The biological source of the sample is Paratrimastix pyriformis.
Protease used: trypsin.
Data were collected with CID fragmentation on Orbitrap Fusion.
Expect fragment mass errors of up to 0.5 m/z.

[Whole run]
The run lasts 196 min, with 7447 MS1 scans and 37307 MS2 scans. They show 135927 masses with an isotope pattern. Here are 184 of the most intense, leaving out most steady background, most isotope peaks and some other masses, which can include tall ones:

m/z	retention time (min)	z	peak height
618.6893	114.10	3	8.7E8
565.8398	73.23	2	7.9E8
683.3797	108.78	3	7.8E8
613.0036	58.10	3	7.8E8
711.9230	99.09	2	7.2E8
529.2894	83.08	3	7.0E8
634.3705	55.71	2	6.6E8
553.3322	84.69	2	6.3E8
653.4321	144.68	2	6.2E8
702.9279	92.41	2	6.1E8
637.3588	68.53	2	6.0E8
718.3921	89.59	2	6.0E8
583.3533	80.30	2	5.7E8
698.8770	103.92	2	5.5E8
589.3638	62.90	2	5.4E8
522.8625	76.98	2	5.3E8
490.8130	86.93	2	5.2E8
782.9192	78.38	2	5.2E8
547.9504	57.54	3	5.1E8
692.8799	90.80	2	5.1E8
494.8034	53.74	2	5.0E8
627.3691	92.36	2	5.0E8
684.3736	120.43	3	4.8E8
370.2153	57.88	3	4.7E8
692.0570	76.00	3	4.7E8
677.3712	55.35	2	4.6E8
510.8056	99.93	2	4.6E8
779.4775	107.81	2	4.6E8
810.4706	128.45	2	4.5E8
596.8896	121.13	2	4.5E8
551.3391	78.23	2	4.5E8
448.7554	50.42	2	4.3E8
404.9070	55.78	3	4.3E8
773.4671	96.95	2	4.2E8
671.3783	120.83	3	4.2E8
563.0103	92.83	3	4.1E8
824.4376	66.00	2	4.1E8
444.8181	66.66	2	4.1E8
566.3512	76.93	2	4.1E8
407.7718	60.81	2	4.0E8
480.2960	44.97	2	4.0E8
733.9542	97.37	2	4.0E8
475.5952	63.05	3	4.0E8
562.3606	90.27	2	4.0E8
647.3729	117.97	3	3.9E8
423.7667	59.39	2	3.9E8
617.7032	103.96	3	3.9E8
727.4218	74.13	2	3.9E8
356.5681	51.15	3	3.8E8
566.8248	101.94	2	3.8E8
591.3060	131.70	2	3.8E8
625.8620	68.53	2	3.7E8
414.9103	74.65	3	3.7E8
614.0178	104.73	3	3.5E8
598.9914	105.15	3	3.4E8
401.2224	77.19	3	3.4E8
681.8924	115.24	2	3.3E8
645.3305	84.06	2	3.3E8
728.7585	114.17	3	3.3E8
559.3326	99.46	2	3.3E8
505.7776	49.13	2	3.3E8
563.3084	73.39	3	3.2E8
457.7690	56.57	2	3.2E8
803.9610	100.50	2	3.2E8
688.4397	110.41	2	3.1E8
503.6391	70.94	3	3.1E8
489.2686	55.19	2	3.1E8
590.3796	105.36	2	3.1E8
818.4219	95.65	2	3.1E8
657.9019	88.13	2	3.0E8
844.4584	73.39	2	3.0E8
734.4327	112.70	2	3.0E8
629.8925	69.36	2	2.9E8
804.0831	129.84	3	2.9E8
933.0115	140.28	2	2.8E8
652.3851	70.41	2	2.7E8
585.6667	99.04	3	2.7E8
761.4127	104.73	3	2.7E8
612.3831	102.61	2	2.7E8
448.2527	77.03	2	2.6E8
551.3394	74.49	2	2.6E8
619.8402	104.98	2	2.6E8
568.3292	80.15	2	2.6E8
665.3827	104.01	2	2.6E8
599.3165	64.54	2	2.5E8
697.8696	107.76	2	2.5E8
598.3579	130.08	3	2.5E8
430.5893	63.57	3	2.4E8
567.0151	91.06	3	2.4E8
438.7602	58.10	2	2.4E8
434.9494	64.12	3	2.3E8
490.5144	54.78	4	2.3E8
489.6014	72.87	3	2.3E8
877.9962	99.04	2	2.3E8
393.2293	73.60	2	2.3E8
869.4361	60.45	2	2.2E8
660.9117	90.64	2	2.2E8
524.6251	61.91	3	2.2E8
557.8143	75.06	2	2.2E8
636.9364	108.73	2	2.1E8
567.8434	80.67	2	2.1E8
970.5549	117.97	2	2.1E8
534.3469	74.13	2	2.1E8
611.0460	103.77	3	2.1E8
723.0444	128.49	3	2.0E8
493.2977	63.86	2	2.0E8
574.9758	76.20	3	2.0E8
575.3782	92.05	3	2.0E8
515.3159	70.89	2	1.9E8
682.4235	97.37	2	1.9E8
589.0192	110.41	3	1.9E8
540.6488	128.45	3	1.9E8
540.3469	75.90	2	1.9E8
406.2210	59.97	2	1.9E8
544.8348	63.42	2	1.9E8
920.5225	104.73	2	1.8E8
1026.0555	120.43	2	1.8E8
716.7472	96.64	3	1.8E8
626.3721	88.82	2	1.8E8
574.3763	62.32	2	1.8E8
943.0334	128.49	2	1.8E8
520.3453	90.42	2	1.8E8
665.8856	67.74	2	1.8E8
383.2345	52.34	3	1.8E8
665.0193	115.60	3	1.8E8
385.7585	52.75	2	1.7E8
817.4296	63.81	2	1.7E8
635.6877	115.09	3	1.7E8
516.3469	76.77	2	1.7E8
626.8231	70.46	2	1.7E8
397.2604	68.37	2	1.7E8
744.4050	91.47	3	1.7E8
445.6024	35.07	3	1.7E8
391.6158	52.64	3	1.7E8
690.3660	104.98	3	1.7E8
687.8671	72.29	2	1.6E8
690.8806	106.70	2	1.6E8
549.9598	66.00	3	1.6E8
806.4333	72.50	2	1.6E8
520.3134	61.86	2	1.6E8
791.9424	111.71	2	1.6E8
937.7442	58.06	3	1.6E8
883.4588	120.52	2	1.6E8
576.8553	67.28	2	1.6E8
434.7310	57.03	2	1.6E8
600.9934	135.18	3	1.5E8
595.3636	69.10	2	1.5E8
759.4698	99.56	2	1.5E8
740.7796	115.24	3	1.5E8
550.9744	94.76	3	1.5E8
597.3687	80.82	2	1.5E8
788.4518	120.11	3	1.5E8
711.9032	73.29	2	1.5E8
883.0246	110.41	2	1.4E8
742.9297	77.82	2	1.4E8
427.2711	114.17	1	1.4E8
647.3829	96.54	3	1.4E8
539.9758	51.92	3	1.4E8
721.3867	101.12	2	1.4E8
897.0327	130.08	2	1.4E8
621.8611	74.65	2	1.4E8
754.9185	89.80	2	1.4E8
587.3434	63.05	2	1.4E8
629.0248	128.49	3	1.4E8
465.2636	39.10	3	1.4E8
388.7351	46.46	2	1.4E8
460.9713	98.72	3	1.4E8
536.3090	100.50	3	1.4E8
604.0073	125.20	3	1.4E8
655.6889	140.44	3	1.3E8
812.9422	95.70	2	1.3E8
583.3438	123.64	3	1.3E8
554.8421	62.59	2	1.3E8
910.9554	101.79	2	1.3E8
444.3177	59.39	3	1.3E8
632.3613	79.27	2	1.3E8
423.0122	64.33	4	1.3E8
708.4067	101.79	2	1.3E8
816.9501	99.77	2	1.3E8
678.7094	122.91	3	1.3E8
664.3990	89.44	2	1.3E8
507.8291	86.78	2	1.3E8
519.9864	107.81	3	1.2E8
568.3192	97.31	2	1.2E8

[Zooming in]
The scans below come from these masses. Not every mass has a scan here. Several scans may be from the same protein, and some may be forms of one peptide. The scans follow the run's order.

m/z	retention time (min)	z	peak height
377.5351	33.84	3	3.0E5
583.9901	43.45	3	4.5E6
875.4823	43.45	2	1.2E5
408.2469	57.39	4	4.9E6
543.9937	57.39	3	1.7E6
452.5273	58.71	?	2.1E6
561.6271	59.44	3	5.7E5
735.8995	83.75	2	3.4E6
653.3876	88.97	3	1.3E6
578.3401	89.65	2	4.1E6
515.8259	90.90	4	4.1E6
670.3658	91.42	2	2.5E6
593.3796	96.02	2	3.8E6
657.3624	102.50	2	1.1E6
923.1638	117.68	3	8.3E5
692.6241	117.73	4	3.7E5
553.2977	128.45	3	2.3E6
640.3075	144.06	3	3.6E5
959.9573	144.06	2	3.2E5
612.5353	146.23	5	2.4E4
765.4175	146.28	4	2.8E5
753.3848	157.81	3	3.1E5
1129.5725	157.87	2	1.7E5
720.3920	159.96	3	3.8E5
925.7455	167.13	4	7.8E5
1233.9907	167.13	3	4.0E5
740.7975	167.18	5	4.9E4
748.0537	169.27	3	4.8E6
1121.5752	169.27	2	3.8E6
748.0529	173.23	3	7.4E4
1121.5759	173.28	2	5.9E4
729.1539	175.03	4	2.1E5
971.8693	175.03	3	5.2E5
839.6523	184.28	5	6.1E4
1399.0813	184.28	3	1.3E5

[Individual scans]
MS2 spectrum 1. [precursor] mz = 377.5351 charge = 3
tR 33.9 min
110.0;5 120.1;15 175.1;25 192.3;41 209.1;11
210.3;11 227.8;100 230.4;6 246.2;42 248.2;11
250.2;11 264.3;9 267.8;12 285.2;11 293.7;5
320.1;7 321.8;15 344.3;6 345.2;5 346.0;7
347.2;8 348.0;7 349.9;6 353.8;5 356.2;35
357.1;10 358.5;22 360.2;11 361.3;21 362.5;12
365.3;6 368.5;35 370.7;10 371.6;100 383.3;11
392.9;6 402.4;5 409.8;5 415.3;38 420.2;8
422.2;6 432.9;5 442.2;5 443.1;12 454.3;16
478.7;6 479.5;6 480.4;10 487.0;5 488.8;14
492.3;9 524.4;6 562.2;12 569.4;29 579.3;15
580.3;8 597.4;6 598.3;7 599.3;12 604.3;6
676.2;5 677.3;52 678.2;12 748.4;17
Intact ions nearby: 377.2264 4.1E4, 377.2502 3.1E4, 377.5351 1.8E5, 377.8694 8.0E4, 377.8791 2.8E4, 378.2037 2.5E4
Assigned peaks:
175.1,y1 +R
246.2,y2 +A
383.3,y3 +H
192.3,y3(2+)
454.3,y4 +A
227.8,y4(2+)
569.4,y5 +D
285.2,y5(2+)
415.3,b2 +(tmt)-QG
562.2,b3 +F
677.3,b4 +D
748.4,b5 +A
478.7,b7(2+) +HA
365.3,y3-H2O
371.6,precursor-H2O(3+)
110.0,H immonium
120.1,F immonium
678.2,b4 isotope
Putative peptide: (tmt)-QGFDAHAR
Probability: 0.99

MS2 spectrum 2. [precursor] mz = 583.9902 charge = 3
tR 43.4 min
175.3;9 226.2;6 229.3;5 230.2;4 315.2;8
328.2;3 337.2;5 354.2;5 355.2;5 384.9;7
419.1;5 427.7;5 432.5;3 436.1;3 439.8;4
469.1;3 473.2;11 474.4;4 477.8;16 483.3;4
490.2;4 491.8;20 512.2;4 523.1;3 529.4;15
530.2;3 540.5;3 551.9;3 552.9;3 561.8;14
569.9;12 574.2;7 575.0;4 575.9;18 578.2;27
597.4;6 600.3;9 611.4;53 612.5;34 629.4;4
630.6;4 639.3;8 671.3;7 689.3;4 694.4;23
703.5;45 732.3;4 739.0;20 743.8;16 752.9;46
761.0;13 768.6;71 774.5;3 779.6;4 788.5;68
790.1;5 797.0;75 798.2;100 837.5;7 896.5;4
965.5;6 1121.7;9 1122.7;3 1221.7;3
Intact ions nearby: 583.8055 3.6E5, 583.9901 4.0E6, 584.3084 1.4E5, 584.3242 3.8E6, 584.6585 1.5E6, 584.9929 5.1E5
Assigned peaks:
175.3,y1 +R
432.5,y4 +SVA
529.4,y5 +P
600.3,y6 +A
671.3,y7 +A
768.6,y8 +P
384.9,y8(2+)
896.5,y9 +Q
1121.7,y11 +PQ
561.8,y11(2+)
639.3,y12(2+) +R
473.2,b3 +(tmt)-GGE
629.4,b4 +R
315.2,b4(2+)
491.8,b7(2+) +PQQ
540.5,b8(2+) +P
575.9,b9(2+) +A
1221.7,b10 +A
611.4,b10(2+)
703.5,b12(2+) +PS
752.9,b13(2+) +V
788.5,b14(2+) +A
229.3,y2-NH3
837.5,b6-NH3
694.4,b12-H2O(2+)
743.8,b13-H2O(2+)
578.2,precursor-H2O(3+)
474.4,b3 isotope
530.2,y5 isotope
1122.7,y11 isotope
Putative peptide: (tmt)-GGERPQQPAAPSVAR
Probability: 0.99

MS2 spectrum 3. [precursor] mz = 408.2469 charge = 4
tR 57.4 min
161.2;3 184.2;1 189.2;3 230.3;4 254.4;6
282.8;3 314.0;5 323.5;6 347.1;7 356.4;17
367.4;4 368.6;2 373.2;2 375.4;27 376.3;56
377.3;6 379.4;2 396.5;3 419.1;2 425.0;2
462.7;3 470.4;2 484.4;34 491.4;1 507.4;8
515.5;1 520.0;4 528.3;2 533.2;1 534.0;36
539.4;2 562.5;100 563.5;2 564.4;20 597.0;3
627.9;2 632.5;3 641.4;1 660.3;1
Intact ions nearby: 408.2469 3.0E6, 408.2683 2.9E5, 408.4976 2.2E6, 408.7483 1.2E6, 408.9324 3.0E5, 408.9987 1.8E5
Assigned peaks:
376.3,y1 +K(tmt)
507.4,y2 +M
254.4,y2(2+)
564.4,y3 +G
282.8,y3(2+)
597.0,y8(2+)
632.5,y9(2+) +A
367.4,b1 +(tmt)-H
484.4,b6(2+)
534.0,b7(2+) +V
356.4,b7(3+)
562.5,b8(2+) +G
375.4,b8(3+)
377.3,y1 isotope
Putative peptide: (tmt)-HAYRPLVGMK(tmt)
Probability: 0.99

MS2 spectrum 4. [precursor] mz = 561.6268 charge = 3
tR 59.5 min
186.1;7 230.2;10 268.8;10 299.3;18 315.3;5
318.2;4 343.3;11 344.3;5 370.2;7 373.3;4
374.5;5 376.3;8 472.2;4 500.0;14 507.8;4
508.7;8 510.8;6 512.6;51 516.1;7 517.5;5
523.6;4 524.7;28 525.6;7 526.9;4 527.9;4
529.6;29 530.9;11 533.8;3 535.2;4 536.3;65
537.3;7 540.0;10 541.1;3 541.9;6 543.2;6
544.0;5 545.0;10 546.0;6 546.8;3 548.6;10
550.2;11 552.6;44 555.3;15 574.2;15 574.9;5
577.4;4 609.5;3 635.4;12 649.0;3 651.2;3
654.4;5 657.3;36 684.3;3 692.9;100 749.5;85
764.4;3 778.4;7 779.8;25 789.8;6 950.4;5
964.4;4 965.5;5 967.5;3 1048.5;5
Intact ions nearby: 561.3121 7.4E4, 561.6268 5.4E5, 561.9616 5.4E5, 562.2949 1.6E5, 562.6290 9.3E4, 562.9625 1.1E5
Assigned peaks:
376.3,y1 +K(tmt)
536.3,y2 +C(cam)
268.8,y2(2+)
635.4,y3 +V
577.4,y8(2+)
657.3,y9(2+) +C(cam)
692.9,y10(2+) +A
749.5,y11(2+) +L
186.1,b2 +NA
299.3,b3 +L
370.2,b4 +A
764.4,b7 +C(cam)HP
1048.5,b10 +GNL
524.7,b10(2+)
574.2,b11(2+) +V
654.4,b12(2+) +C(cam)
500.0,y11(3+) or y7-H2O(2+)
537.3,y2 isotope
Putative peptide: NALAC(cam)HPGNLVC(cam)K(tmt)
Probability: 0.99

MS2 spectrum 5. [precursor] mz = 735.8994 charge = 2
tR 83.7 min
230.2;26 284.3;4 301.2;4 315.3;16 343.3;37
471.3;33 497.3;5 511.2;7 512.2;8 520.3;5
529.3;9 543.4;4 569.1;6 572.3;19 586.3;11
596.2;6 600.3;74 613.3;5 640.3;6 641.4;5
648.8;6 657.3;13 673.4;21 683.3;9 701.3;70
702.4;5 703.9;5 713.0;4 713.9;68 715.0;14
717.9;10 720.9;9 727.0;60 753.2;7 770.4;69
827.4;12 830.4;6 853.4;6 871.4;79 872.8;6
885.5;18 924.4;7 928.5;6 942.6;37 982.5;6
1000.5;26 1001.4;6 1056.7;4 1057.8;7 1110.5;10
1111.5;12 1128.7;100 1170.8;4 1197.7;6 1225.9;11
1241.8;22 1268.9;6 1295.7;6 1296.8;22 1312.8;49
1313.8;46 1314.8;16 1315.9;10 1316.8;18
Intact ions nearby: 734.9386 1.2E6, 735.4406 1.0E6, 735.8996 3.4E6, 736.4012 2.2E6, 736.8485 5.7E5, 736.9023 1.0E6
Assigned peaks:
529.3,y4
586.3,y5 +G
673.4,y6 +S
770.4,y7 +P
871.4,y8 +T
1000.5,y9 +E
1128.7,y10 +Q
343.3,b1 +(tmt)-I
471.3,b2 +Q
600.3,b3 +E
701.3,b4 +T
885.5,b6 +PS
942.6,b7 +G
1296.8,b10 +PWA
512.2,y4-NH3
853.4,y8-H2O
982.5,y9-H2O
1110.5,y10-H2O
1111.5,y10-NH3
683.3,b4-H2O
315.3,a1
572.3,a3
1197.7,a9
727.0,precursor-H2O(2+)
702.4,b4 isotope
1001.4,y9 isotope
Putative peptide: (tmt)-IQETPSGPWAR
Probability: 0.99

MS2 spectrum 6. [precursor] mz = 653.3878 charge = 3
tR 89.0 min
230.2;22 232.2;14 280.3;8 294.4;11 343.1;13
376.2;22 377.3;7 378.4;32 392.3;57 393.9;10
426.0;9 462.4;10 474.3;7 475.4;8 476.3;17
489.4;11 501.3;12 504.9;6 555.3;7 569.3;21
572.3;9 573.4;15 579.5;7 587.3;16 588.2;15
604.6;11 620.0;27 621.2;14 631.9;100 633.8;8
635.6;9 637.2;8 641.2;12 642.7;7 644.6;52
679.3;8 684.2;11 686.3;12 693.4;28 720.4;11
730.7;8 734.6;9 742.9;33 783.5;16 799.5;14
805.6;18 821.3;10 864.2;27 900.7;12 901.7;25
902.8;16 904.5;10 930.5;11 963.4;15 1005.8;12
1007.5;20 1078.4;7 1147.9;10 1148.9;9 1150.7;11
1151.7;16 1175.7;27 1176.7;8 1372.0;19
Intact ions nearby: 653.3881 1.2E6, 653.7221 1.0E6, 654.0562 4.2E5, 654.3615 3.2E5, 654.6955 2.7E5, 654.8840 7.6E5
Assigned peaks:
232.2,y2 +GR
474.3,y4 +LE
573.4,y5 +V
720.4,y6 +F
821.3,y7 +T
1007.5,y9 +GE
1078.4,y10 +A
1175.7,y11 +P
686.3,y13(2+) +PV
587.3,b1 +(tmt)-K(tmt)
294.4,b1(2+)
783.5,b3 +PV
392.3,b3(2+)
569.3,b7(2+)
620.0,b8(2+) +T
693.4,b9(2+) +F
742.9,b10(2+) +V
799.5,b11(2+) +L
864.2,b12(2+) +E
555.3,y5-H2O
579.5,y11-H2O(2+)
343.1,y3-H2O or b2(2+)
1176.7,y11 isotope
Putative peptide: (tmt)-K(tmt)PVPAGETFVLEGR
Probability: 0.99

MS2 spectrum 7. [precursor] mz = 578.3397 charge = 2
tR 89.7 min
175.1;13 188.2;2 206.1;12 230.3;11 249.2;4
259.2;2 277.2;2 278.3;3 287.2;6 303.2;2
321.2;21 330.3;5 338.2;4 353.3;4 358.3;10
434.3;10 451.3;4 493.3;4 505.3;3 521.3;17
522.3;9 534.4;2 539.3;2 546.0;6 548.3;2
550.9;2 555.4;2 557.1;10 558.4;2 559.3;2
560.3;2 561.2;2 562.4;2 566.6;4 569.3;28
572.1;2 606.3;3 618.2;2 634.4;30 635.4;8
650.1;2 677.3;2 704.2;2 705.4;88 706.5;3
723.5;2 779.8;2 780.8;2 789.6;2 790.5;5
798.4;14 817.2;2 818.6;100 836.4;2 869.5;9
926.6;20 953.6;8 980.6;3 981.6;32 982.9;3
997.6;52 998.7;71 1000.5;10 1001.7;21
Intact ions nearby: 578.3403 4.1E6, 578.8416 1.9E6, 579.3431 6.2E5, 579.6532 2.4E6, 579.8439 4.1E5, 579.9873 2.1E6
Assigned peaks:
175.1,y1 +R
338.2,y2 +Y
451.3,y3 +L
522.3,y4 +A
635.4,y5 +L
798.4,y6 +Y
869.5,y7 +A
287.2,b1 +(tmt)-G
358.3,b2 +A
521.3,b3 +Y
634.4,b4 +L
705.4,b5 +A
818.6,b6 +L
981.6,b7 +Y
321.2,y2-NH3
434.3,y3-NH3
505.3,y4-NH3
259.2,a1
330.3,a2
493.3,a3
953.6,a7
569.3,precursor-H2O(2+)
706.5,b5 isotope
Putative peptide: (tmt)-GAYLALYR
Probability: 0.99

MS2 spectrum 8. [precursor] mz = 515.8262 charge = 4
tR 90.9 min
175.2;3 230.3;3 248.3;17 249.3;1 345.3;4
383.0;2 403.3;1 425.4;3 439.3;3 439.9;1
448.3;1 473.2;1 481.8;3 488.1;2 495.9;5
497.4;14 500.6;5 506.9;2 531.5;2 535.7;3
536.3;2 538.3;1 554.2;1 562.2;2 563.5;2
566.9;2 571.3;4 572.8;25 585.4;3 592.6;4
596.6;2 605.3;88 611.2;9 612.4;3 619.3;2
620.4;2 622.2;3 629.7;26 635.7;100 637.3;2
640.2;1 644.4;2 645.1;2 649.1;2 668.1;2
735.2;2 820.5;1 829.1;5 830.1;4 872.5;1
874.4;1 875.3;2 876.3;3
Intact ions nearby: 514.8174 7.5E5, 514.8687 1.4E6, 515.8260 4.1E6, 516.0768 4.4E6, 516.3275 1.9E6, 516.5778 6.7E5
Assigned peaks: no assignments
Putative peptide: no peptide assigned

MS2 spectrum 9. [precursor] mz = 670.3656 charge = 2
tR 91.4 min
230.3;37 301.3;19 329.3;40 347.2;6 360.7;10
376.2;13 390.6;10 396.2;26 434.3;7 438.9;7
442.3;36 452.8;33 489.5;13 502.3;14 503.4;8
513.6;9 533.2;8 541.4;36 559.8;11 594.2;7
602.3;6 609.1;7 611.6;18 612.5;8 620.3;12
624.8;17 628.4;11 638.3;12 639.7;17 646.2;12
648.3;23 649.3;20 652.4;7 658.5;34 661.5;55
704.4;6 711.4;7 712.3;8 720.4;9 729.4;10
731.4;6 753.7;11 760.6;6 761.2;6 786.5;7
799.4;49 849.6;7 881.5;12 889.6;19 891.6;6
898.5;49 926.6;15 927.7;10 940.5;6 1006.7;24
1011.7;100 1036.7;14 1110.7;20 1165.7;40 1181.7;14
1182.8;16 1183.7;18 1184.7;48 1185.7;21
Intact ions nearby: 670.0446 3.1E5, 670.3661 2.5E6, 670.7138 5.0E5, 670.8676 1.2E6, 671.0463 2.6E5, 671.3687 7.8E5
Assigned peaks:
712.3,y5
799.4,y6 +S
898.5,y7 +V
1011.7,y8 +L
329.3,b1 +(tmt)-V
442.3,b2 +L
541.4,b3 +V
628.4,b4 +S
729.4,b5 +T
889.6,b6 +C(cam)
1036.7,b7 +F
1165.7,b8 +E
434.3,y3-NH3
594.2,y4-NH3
881.5,y7-NH3
711.4,b5-H2O
301.3,a1
661.5,precursor-H2O(2+)
Putative peptide: (tmt)-VLVSTC(cam)FER
Probability: 0.99

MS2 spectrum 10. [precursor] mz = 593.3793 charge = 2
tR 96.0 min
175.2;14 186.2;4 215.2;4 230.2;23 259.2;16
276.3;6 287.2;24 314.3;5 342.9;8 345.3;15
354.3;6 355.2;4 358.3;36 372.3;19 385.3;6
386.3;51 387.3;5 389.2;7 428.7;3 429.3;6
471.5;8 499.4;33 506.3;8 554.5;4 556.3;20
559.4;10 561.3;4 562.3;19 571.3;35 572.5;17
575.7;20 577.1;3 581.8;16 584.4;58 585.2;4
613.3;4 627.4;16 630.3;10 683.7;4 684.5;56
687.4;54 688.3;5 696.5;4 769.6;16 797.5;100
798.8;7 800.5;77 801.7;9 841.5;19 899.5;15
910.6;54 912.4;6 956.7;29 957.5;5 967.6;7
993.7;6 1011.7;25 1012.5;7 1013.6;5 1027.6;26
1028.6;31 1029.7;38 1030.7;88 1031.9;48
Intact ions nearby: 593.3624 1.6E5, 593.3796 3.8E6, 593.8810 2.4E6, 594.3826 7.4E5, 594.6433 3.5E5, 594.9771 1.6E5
Assigned peaks:
175.2,y1 +R
276.3,y2 +T
389.2,y3 +L
559.4,y5 +GI
630.3,y6 +A
687.4,y7 +G
800.5,y8 +I
899.5,y9 +V
287.2,b1 +(tmt)-G
386.3,b2 +V
499.4,b3 +I
556.3,b4 +G
627.4,b5 +A
684.5,b6 +G
797.5,b7 +I
910.6,b8 +L
1011.7,b9 +T
372.3,y3-NH3
993.7,b9-H2O
259.2,a1
358.3,a2
471.5,a3
769.6,a7
584.4,precursor-H2O(2+)
387.3,b2 isotope
688.3,y7 isotope
801.7,y8 isotope
1012.5,b9 isotope
Putative peptide: (tmt)-GVIGAGILTR
Probability: 0.99

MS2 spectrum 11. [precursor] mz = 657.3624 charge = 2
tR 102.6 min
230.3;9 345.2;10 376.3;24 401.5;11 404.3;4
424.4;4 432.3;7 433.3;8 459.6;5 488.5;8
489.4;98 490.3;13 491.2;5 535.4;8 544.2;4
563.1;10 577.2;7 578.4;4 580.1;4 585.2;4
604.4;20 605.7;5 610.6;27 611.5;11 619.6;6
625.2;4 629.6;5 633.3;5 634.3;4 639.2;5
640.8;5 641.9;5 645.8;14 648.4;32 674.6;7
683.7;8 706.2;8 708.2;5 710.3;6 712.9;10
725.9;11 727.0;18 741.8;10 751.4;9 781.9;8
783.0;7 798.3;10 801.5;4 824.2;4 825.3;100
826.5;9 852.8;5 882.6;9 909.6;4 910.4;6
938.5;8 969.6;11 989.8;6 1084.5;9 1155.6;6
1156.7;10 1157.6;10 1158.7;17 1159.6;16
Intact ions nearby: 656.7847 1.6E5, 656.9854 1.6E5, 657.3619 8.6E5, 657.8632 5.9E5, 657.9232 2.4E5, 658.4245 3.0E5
Assigned peaks:
376.3,y1 +K(tmt)
489.4,y2 +I
604.4,y3 +D
751.4,y4 +F
882.6,y5 +M
969.6,y6 +S
345.2,b1 +(tmt)-D
432.3,b2 +S
710.3,b4 +MF
825.3,b5 +D
938.5,b6 +I
404.3,a2
535.4,a3
910.4,a6
648.4,precursor-H2O(2+)
490.3,y2 isotope
826.5,b5 isotope
Putative peptide: (tmt)-DSMFDIK(tmt)
Probability: 0.99

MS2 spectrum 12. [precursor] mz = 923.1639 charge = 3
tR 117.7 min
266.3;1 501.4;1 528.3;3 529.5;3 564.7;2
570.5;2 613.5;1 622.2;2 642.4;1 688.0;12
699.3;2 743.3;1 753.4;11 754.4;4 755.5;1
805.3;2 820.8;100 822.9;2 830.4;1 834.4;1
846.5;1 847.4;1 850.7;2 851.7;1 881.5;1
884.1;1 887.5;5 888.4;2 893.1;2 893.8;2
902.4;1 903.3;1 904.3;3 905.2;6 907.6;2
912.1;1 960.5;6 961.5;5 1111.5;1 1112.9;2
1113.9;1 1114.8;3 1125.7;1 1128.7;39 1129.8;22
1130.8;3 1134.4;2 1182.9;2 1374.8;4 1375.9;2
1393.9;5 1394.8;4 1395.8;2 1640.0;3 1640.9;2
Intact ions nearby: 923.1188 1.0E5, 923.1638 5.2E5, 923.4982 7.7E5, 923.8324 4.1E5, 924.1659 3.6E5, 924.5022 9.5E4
Assigned peaks:
528.3,y4
753.4,y6 +PQ
1374.8,y12
688.0,y12(2+)
1640.0,y15 +PPA
820.8,y15(2+)
570.5,b4
960.5,b7 +EFN
529.5,b8(2+) +P
1128.7,b9 +A
1393.9,b12 +PPA
887.5,b16(2+)
754.4,y6 isotope
1129.8,b9 isotope
1375.9,y12 isotope
1394.8,b12 isotope
1640.9,y15 isotope
Putative peptide: (tmt)-VAAVEFNPAPPAPPADLQPQPQQR
Probability: 0.90

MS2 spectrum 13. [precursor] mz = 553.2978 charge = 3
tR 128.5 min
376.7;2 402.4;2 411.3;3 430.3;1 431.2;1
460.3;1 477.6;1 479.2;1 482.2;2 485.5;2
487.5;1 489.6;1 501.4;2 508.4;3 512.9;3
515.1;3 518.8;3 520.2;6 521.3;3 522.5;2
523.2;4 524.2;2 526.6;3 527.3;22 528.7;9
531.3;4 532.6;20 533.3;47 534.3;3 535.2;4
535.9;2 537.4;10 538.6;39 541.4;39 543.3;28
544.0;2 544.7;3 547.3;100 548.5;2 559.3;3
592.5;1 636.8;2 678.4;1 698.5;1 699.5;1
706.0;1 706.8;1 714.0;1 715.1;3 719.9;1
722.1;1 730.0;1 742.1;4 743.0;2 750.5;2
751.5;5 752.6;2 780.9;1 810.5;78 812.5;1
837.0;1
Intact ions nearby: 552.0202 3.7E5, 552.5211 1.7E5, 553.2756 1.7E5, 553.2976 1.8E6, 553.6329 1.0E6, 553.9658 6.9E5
Assigned peaks: no assignments
Putative peptide: none found

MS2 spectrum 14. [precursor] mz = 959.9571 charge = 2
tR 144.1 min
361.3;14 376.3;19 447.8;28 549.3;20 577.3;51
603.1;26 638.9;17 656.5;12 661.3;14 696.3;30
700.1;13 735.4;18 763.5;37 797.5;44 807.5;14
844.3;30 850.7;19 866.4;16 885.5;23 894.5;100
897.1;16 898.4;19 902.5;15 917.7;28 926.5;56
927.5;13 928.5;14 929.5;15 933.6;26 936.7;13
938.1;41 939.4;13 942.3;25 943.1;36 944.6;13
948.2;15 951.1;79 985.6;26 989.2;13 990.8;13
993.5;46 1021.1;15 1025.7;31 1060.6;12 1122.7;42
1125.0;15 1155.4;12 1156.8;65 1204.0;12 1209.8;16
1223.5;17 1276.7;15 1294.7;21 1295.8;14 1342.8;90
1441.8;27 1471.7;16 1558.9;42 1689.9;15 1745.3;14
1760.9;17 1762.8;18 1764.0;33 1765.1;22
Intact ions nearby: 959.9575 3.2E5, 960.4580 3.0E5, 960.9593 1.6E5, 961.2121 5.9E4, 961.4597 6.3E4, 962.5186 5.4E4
Assigned peaks:
696.3,y6
797.5,y7 +T
926.5,y8 +E
1025.7,y9 +V
1156.8,y10 +M
1342.8,y11 +W
1471.7,y12 +E
1558.9,y13 +S
361.3,b1 +(tmt)-M
577.3,b3 +SE
763.5,b4 +W
894.5,b5 +M
993.5,b6 +V
1122.7,b7 +E
1223.5,b8 +T
1294.7,b9 +A
1441.8,b10 +F
1276.7,b9-H2O
549.3,a3
735.4,a4
866.4,a5
951.1,precursor-H2O(2+)
927.5,y8 isotope
1295.8,b9 isotope
Putative peptide: (tmt)-MSEWMVETAFMTAR
Probability: 0.99

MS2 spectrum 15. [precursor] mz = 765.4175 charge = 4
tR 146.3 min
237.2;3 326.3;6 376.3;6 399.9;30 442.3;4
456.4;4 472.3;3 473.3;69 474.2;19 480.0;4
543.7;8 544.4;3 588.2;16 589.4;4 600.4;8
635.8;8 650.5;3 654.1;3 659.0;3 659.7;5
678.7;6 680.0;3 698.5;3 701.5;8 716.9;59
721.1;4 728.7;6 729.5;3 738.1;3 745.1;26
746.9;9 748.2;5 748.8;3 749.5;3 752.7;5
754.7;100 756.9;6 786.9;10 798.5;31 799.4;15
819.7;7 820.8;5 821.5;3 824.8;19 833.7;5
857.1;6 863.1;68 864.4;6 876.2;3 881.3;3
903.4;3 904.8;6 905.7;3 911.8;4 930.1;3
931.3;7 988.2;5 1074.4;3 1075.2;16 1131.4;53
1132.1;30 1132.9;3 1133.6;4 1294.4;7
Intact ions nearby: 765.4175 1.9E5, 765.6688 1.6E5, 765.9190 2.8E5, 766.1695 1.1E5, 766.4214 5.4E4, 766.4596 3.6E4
Assigned peaks:
376.3,y1 +K(tmt)
473.3,y2 +P
237.2,y2(2+)
588.2,y3 +D
798.5,y5 +PL
399.9,y5(2+)
911.8,y6 +L
746.9,y19(3+)
821.5,b5
543.7,b7(2+) +HQ
600.4,b8(2+) +L
876.2,b13(2+)
716.9,b18(3+)
1131.4,b19(2+) +L
754.7,b19(3+)
786.9,b20(3+) +P
824.8,b21(3+) +L
863.1,b22(3+) +D
701.5,y4 or b10(2+)
474.2,y2 isotope
589.4,y3 isotope
799.4,y5 isotope
Putative peptide: (tmt)-TDDLFHQLAMVHLGPAGDLPLDPK(tmt)
Probability: 0.99

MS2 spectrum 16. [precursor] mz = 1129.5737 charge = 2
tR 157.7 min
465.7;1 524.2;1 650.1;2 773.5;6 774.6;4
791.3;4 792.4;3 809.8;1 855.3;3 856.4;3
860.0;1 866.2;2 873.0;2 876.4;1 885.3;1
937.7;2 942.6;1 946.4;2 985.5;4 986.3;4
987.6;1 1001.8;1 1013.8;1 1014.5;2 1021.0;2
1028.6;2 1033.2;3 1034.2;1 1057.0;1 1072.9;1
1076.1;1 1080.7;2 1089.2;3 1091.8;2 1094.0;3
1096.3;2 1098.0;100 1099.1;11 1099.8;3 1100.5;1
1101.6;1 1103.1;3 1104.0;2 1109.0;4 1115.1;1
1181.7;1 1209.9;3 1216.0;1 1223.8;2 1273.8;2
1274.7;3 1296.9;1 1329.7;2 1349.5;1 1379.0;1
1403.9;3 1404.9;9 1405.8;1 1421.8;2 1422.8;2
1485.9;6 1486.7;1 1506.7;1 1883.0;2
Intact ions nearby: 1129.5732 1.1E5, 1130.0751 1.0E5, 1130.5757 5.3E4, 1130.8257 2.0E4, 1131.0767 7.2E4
Assigned peaks:
773.5,y7
1403.9,y13
855.3,b5
1273.8,b9
1485.9,b11 +PD
1080.7,y10-H2O
1486.7,b11 isotope
Putative peptide: (tmt)-M(ox)FSEDGTFLPDAFGPLLR
Probability: 0.90

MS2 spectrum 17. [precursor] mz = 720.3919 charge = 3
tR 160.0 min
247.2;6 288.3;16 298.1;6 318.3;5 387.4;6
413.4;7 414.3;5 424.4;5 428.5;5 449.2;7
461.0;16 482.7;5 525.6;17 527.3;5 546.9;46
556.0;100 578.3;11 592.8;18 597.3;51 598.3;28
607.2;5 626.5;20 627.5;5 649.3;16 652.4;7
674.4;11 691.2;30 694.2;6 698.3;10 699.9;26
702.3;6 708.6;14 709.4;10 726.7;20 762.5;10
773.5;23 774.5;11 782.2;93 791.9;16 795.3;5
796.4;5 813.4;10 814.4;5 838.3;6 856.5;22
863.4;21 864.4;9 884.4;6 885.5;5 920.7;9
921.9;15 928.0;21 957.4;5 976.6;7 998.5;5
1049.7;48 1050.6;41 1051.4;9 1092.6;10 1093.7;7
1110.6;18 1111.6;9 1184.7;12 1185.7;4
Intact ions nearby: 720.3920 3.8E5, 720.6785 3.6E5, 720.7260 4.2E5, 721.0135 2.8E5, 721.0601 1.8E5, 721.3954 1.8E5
Assigned peaks:
288.3,y2 +LR
597.3,y5 +PPD
698.3,y6 +T
813.4,y7 +D
884.4,y8 +A
1110.6,y10 +PE
556.0,y10(2+)
527.3,b3 +(tmt)-ALL
626.5,b4 +V
773.5,b5 +F
920.7,b6 +F
461.0,b6(2+)
1049.7,b7 +E
525.6,b7(2+)
782.2,b12(2+)
1092.6,y10-H2O
546.9,y10-H2O(2+)
627.5,b4 isotope
774.5,b5 isotope
814.4,y7 isotope
1093.7,y10-H2O isotope
1111.6,y10 isotope
Putative peptide: (tmt)-ALLVFFEPEADTPPDLR
Probability: 0.99

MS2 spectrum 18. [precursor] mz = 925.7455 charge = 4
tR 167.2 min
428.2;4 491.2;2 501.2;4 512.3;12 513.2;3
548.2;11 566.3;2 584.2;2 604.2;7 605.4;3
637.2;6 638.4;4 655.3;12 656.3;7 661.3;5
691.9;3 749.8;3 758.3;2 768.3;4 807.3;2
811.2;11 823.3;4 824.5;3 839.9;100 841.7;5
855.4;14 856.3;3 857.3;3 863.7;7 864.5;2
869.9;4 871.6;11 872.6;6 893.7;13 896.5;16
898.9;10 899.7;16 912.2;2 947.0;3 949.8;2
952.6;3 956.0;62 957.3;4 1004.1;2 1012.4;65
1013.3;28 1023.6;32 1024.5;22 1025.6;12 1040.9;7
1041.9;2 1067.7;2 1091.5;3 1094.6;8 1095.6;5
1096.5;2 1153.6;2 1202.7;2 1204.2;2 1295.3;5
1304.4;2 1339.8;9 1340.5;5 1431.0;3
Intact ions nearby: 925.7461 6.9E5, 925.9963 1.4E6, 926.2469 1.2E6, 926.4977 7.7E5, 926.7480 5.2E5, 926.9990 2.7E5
Assigned peaks:
501.2,y5
855.4,y9
428.2,y9(2+)
1023.6,y11 +PA
512.3,y11(2+)
811.2,y17(2+)
839.9,y18(2+) +G
952.6,y20(2+) +IL
491.2,b2 +(tmt)-FN
871.6,b6
898.9,b16(2+)
956.0,b17(2+) +I
1012.4,b18(2+) +L
856.3,y9 isotope
872.6,b6 isotope
1024.5,y11 isotope
Putative peptide: (tmt)-FNIGPIGPSAQADLDAILGPQTSLAPAPAADAPASR
Probability: 0.90

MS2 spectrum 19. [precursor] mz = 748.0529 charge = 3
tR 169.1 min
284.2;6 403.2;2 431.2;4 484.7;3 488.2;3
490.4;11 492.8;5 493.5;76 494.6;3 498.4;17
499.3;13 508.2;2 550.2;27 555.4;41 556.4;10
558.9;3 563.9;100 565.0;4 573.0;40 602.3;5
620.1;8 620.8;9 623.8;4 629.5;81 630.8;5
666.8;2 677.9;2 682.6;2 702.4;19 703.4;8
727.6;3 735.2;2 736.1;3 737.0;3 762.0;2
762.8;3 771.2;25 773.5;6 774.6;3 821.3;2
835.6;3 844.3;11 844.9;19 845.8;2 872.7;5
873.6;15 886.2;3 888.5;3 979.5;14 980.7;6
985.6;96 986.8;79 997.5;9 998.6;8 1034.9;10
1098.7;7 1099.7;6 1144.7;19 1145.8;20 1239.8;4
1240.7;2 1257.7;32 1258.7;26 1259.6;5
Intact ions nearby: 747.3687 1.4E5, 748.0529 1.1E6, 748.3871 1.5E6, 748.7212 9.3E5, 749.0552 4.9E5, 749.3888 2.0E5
Assigned peaks:
498.4,y4
555.4,y5 +G
702.4,y6 +F
773.5,y7 +A
888.5,y8 +D
985.6,y9 +P
493.5,y9(2+)
1098.7,y10 +L
550.2,y10(2+)
508.2,b2 +(tmt)-MF
997.5,b7
1144.7,b8 +F
573.0,b8(2+)
1257.7,b9 +L
629.5,b9(2+)
677.9,b10(2+) +P
771.2,b12(2+) +DA
844.3,b13(2+) +F
1034.9,b17(2+)
821.3,b5-H2O
979.5,b7-H2O
762.0,b12-H2O(2+)
556.4,y5 isotope
703.4,y6 isotope
774.6,y7 isotope
980.7,b7-H2O isotope
1099.7,y10 isotope
1258.7,b9 isotope
Putative peptide: (tmt)-MFSEDGTFLPDAFGPLLR
Probability: 0.99

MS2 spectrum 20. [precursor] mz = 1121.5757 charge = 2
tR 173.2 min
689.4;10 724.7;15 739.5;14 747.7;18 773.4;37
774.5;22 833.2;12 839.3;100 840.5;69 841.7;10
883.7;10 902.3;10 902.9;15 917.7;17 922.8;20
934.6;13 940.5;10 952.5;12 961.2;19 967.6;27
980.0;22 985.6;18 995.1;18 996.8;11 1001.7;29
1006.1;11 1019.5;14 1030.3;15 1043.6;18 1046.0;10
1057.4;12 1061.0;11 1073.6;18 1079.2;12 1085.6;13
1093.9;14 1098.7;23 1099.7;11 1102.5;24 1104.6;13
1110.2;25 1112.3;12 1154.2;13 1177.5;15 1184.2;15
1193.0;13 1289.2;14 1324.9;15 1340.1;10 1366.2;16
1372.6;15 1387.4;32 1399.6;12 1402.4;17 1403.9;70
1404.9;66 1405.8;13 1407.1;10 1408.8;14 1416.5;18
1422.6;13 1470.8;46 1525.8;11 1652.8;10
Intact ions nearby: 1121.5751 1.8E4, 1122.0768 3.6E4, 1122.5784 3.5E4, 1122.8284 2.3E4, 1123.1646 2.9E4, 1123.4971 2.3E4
The same neutral mass as scan 19, in a different charge state, but 4 min later. Shared peaks include that scan's y7, y9 and y10.
Assigned peaks:
773.4,y7
985.6,y9 +PD
1098.7,y10 +L
1403.9,y13 +GTF
839.3,b5
967.6,y9-H2O
774.5,y7 isotope
1099.7,y10 isotope
1404.9,y13 isotope
Putative peptide: (tmt)-MFSEDGTFLPDAFGPLLR
Probability: 0.90

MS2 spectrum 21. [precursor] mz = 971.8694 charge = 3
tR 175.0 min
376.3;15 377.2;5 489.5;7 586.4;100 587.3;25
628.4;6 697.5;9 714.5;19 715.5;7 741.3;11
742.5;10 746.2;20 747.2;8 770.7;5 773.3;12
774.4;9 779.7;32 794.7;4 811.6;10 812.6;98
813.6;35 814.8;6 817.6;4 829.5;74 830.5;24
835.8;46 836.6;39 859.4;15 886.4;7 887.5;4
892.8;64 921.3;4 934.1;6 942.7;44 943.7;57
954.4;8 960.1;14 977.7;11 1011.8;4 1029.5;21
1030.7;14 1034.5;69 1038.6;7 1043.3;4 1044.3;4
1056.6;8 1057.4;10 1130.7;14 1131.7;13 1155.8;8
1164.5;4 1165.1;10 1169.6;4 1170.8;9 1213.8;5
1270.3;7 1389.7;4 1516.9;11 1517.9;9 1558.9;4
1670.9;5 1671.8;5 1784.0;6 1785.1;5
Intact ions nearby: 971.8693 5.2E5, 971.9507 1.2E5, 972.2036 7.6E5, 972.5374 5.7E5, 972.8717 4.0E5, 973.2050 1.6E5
Assigned peaks:
376.3,y1 +K(tmt)
489.5,y2 +L
586.4,y3 +P
714.5,y4 +Q
829.5,y5 +D
942.7,y6 +I
1029.5,y7 +S
1130.7,y8 +T
628.4,b4
741.3,b5 +L
812.6,b6 +A
1038.6,b8 +PE
779.7,b12(2+)
1670.9,b13 +L
835.8,b13(2+)
1784.0,b14 +L
892.8,b14(2+)
1164.5,b19(2+)
697.5,y4-NH3
934.1,b15-H2O(2+)
977.7,b16-H2O(2+)
1155.8,b19-H2O(2+)
377.2,y1 isotope
587.3,y3 isotope
715.5,y4 isotope
813.6,b6 isotope
830.5,y5 isotope
1030.7,y7 isotope
1671.8,b13 isotope
1785.1,b14 isotope
Putative peptide: (tmt)-GILDLAPEC(cam)TEELLTSIDQPLK(tmt)
Probability: 0.99

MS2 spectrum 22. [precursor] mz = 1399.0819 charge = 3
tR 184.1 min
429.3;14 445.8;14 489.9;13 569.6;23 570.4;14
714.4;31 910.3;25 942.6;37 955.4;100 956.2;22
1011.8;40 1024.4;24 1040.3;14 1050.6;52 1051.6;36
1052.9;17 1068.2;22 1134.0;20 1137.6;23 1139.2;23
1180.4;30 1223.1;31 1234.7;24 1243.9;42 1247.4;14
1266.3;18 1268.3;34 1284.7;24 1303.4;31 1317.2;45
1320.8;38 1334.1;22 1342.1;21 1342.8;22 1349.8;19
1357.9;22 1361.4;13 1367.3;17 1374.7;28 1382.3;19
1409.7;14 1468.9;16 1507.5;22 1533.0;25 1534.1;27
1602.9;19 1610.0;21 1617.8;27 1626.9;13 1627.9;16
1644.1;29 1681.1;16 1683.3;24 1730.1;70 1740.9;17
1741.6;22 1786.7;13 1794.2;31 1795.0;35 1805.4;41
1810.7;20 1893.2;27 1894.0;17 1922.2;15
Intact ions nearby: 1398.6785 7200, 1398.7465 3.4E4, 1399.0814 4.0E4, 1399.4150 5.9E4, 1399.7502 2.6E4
Assigned peaks:
714.4,y4
942.6,y6 +ID
1243.9,y9 +LTS
1342.8,y22(2+)
1681.1,b14
1794.2,b15 +L
955.4,b16(2+) +D
1011.8,b17(2+) +L
1533.0,b26(2+)
1626.9,b28(2+) +TS
1683.3,b29(2+) +I
1740.9,b30(2+) +D
1805.4,b31(2+) +Q
1468.9,y11-NH3
1617.8,b28-H2O(2+)
1795.0,b15 isotope
Putative peptide: (tmt)-RQPPSDIDATLSGILDLAPEC(cam)TEELLTSIDQPLK(tmt) at M+1
Probability: 0.90

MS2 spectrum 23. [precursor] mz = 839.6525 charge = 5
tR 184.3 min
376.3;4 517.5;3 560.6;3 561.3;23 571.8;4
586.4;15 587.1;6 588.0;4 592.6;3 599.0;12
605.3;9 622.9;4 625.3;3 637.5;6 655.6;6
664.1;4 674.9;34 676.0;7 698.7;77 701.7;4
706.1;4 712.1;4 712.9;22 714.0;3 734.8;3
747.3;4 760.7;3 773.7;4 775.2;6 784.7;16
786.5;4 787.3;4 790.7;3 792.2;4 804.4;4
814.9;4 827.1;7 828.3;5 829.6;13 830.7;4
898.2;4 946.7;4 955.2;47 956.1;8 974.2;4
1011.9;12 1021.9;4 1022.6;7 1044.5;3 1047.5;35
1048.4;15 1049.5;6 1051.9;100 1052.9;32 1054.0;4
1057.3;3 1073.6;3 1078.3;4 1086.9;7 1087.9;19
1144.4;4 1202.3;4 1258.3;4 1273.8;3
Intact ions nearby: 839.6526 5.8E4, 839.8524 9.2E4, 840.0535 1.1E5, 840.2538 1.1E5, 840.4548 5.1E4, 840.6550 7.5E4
Against scan 21, the neutral mass is about 1280.64 Da heavier. The peaks in common include scan 21's y1, y3 and y5.
Assigned peaks:
376.3,y1 +K(tmt)
586.4,y3 +PL
829.6,y5 +DQ
1051.9,y16(2+)
605.3,b9(2+)
784.7,b13(2+)
955.2,b16(2+) +ILD
1011.9,b17(2+) +L
1047.5,b18(2+) +A
830.7,y5 isotope
Putative peptide: (tmt)-RQPPSDIDATLSGILDLAPEC(cam)TEELLTSIDQPLK(tmt)
Probability: 0.90

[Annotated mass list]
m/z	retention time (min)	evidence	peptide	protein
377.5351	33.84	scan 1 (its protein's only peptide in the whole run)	(tmt)-QGFDAHAR	TmcB/TmcC TPR repeats domain-containing protein (A0ABQ8UCG6) (rests on one peptide)
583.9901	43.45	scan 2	(tmt)-GGERPQQPAAPSVAR	Thioesterase superfamily (A0ABQ8UXB0)
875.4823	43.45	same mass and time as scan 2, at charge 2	(tmt)-GGERPQQPAAPSVAR	Thioesterase superfamily (A0ABQ8UXB0)
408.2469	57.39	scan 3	(tmt)-HAYRPLVGMK(tmt)	Signal peptidase complex subunit 2 (A0ABQ8UFU5)
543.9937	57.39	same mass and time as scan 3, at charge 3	(tmt)-HAYRPLVGMK(tmt)	Signal peptidase complex subunit 2 (A0ABQ8UFU5)
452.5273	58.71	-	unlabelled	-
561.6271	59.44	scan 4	NALAC(cam)HPGNLVC(cam)K(tmt)	Thioesterase superfamily (A0ABQ8UXB0)
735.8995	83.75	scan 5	(tmt)-IQETPSGPWAR	Oxidoreductase (A0ABQ8URJ6)
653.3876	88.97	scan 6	(tmt)-K(tmt)PVPAGETFVLEGR	Thioesterase superfamily (A0ABQ8UXB0)
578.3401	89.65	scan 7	(tmt)-GAYLALYR	Oxidoreductase (A0ABQ8URJ6)
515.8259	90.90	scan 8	unlabelled	-
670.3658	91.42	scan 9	(tmt)-VLVSTC(cam)FER	Coatomer subunit delta (A0ABQ8UPJ9)
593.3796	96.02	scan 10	(tmt)-GVIGAGILTR	Coatomer subunit delta (A0ABQ8UPJ9)
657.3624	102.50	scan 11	(tmt)-DSMFDIK(tmt)	Coatomer subunit delta (A0ABQ8UPJ9)
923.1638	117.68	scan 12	(tmt)-VAAVEFNPAPPAPPADLQPQPQQR	Uncharacterized protein (A0ABQ8UCI9)
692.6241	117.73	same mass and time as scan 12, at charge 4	(tmt)-VAAVEFNPAPPAPPADLQPQPQQR	Uncharacterized protein (A0ABQ8UCI9)
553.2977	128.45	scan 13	unlabelled	-
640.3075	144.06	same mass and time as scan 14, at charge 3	(tmt)-MSEWMVETAFMTAR	Thioesterase superfamily (A0ABQ8UXB0)
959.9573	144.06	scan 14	(tmt)-MSEWMVETAFMTAR	Thioesterase superfamily (A0ABQ8UXB0)
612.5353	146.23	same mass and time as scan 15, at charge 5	(tmt)-TDDLFHQLAMVHLGPAGDLPLDPK(tmt)	Uncharacterized protein (A0ABQ8UCI9)
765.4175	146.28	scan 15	(tmt)-TDDLFHQLAMVHLGPAGDLPLDPK(tmt)	Uncharacterized protein (A0ABQ8UCI9)
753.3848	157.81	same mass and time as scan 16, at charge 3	(tmt)-M(ox)FSEDGTFLPDAFGPLLR	Signal peptidase complex subunit 2 (A0ABQ8UFU5)
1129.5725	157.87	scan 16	(tmt)-M(ox)FSEDGTFLPDAFGPLLR	Signal peptidase complex subunit 2 (A0ABQ8UFU5)
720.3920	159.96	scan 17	(tmt)-ALLVFFEPEADTPPDLR	ORC1/DEAH AAA+ ATPase domain-containing protein (A0ABQ8UJA0)
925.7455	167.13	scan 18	(tmt)-FNIGPIGPSAQADLDAILGPQTSLAPAPAADAPASR	Hydroxylamine reductase (A0ABQ8UW65)
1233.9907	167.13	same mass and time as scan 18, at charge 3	(tmt)-FNIGPIGPSAQADLDAILGPQTSLAPAPAADAPASR	Hydroxylamine reductase (A0ABQ8UW65)
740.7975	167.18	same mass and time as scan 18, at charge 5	(tmt)-FNIGPIGPSAQADLDAILGPQTSLAPAPAADAPASR	Hydroxylamine reductase (A0ABQ8UW65)
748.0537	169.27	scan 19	(tmt)-MFSEDGTFLPDAFGPLLR	Signal peptidase complex subunit 2 (A0ABQ8UFU5)
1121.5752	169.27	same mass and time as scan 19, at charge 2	(tmt)-MFSEDGTFLPDAFGPLLR	Signal peptidase complex subunit 2 (A0ABQ8UFU5)
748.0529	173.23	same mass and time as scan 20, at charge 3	(tmt)-MFSEDGTFLPDAFGPLLR	Signal peptidase complex subunit 2 (A0ABQ8UFU5)
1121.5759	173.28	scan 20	(tmt)-MFSEDGTFLPDAFGPLLR	Signal peptidase complex subunit 2 (A0ABQ8UFU5)
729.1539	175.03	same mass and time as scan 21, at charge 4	(tmt)-GILDLAPEC(cam)TEELLTSIDQPLK(tmt)	F-actin-capping protein subunit beta (A0ABQ8UK54)
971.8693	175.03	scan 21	(tmt)-GILDLAPEC(cam)TEELLTSIDQPLK(tmt)	F-actin-capping protein subunit beta (A0ABQ8UK54)
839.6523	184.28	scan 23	(tmt)-RQPPSDIDATLSGILDLAPEC(cam)TEELLTSIDQPLK(tmt)	F-actin-capping protein subunit beta (A0ABQ8UK54)
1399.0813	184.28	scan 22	(tmt)-RQPPSDIDATLSGILDLAPEC(cam)TEELLTSIDQPLK(tmt) at M+1	F-actin-capping protein subunit beta (A0ABQ8UK54)

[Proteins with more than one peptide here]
- Scans 2, 4, 6 and 14: 4 peptides of Thioesterase superfamily (PAPYR_768, A0ABQ8UXB0). These scans cover residues 31-57, 66-79 and 152-166 of its 166 residues.
- Scans 3, 16, 19 and 20: 2 peptides of Signal peptidase complex subunit 2 (PAPYR_6265, A0ABQ8UFU5). These scans cover residues 146-173 of its 175 residues.
- Scans 5 and 7: 2 peptides of Oxidoreductase (PAPYR_3348, A0ABQ8URJ6). These scans cover residues 353-363 and 517-524 of its 1042 residues.
- Scans 9, 10 and 11: 3 peptides of Coatomer subunit delta (PAPYR_2526, A0ABQ8UPJ9). These scans cover residues 2-11, 15-23 and 104-110 of its 287 residues.
- Scans 12 and 15: 2 peptides of Uncharacterized protein (PAPYR_7645, A0ABQ8UCI9). These scans cover residues 945-968 and 1192-1215 of its 1928 residues.
- Scans 21, 22 and 23: 2 peptides of F-actin-capping protein subunit beta (PAPYR_4330, A0ABQ8UK54). These scans cover residues 14-47 of its 298 residues.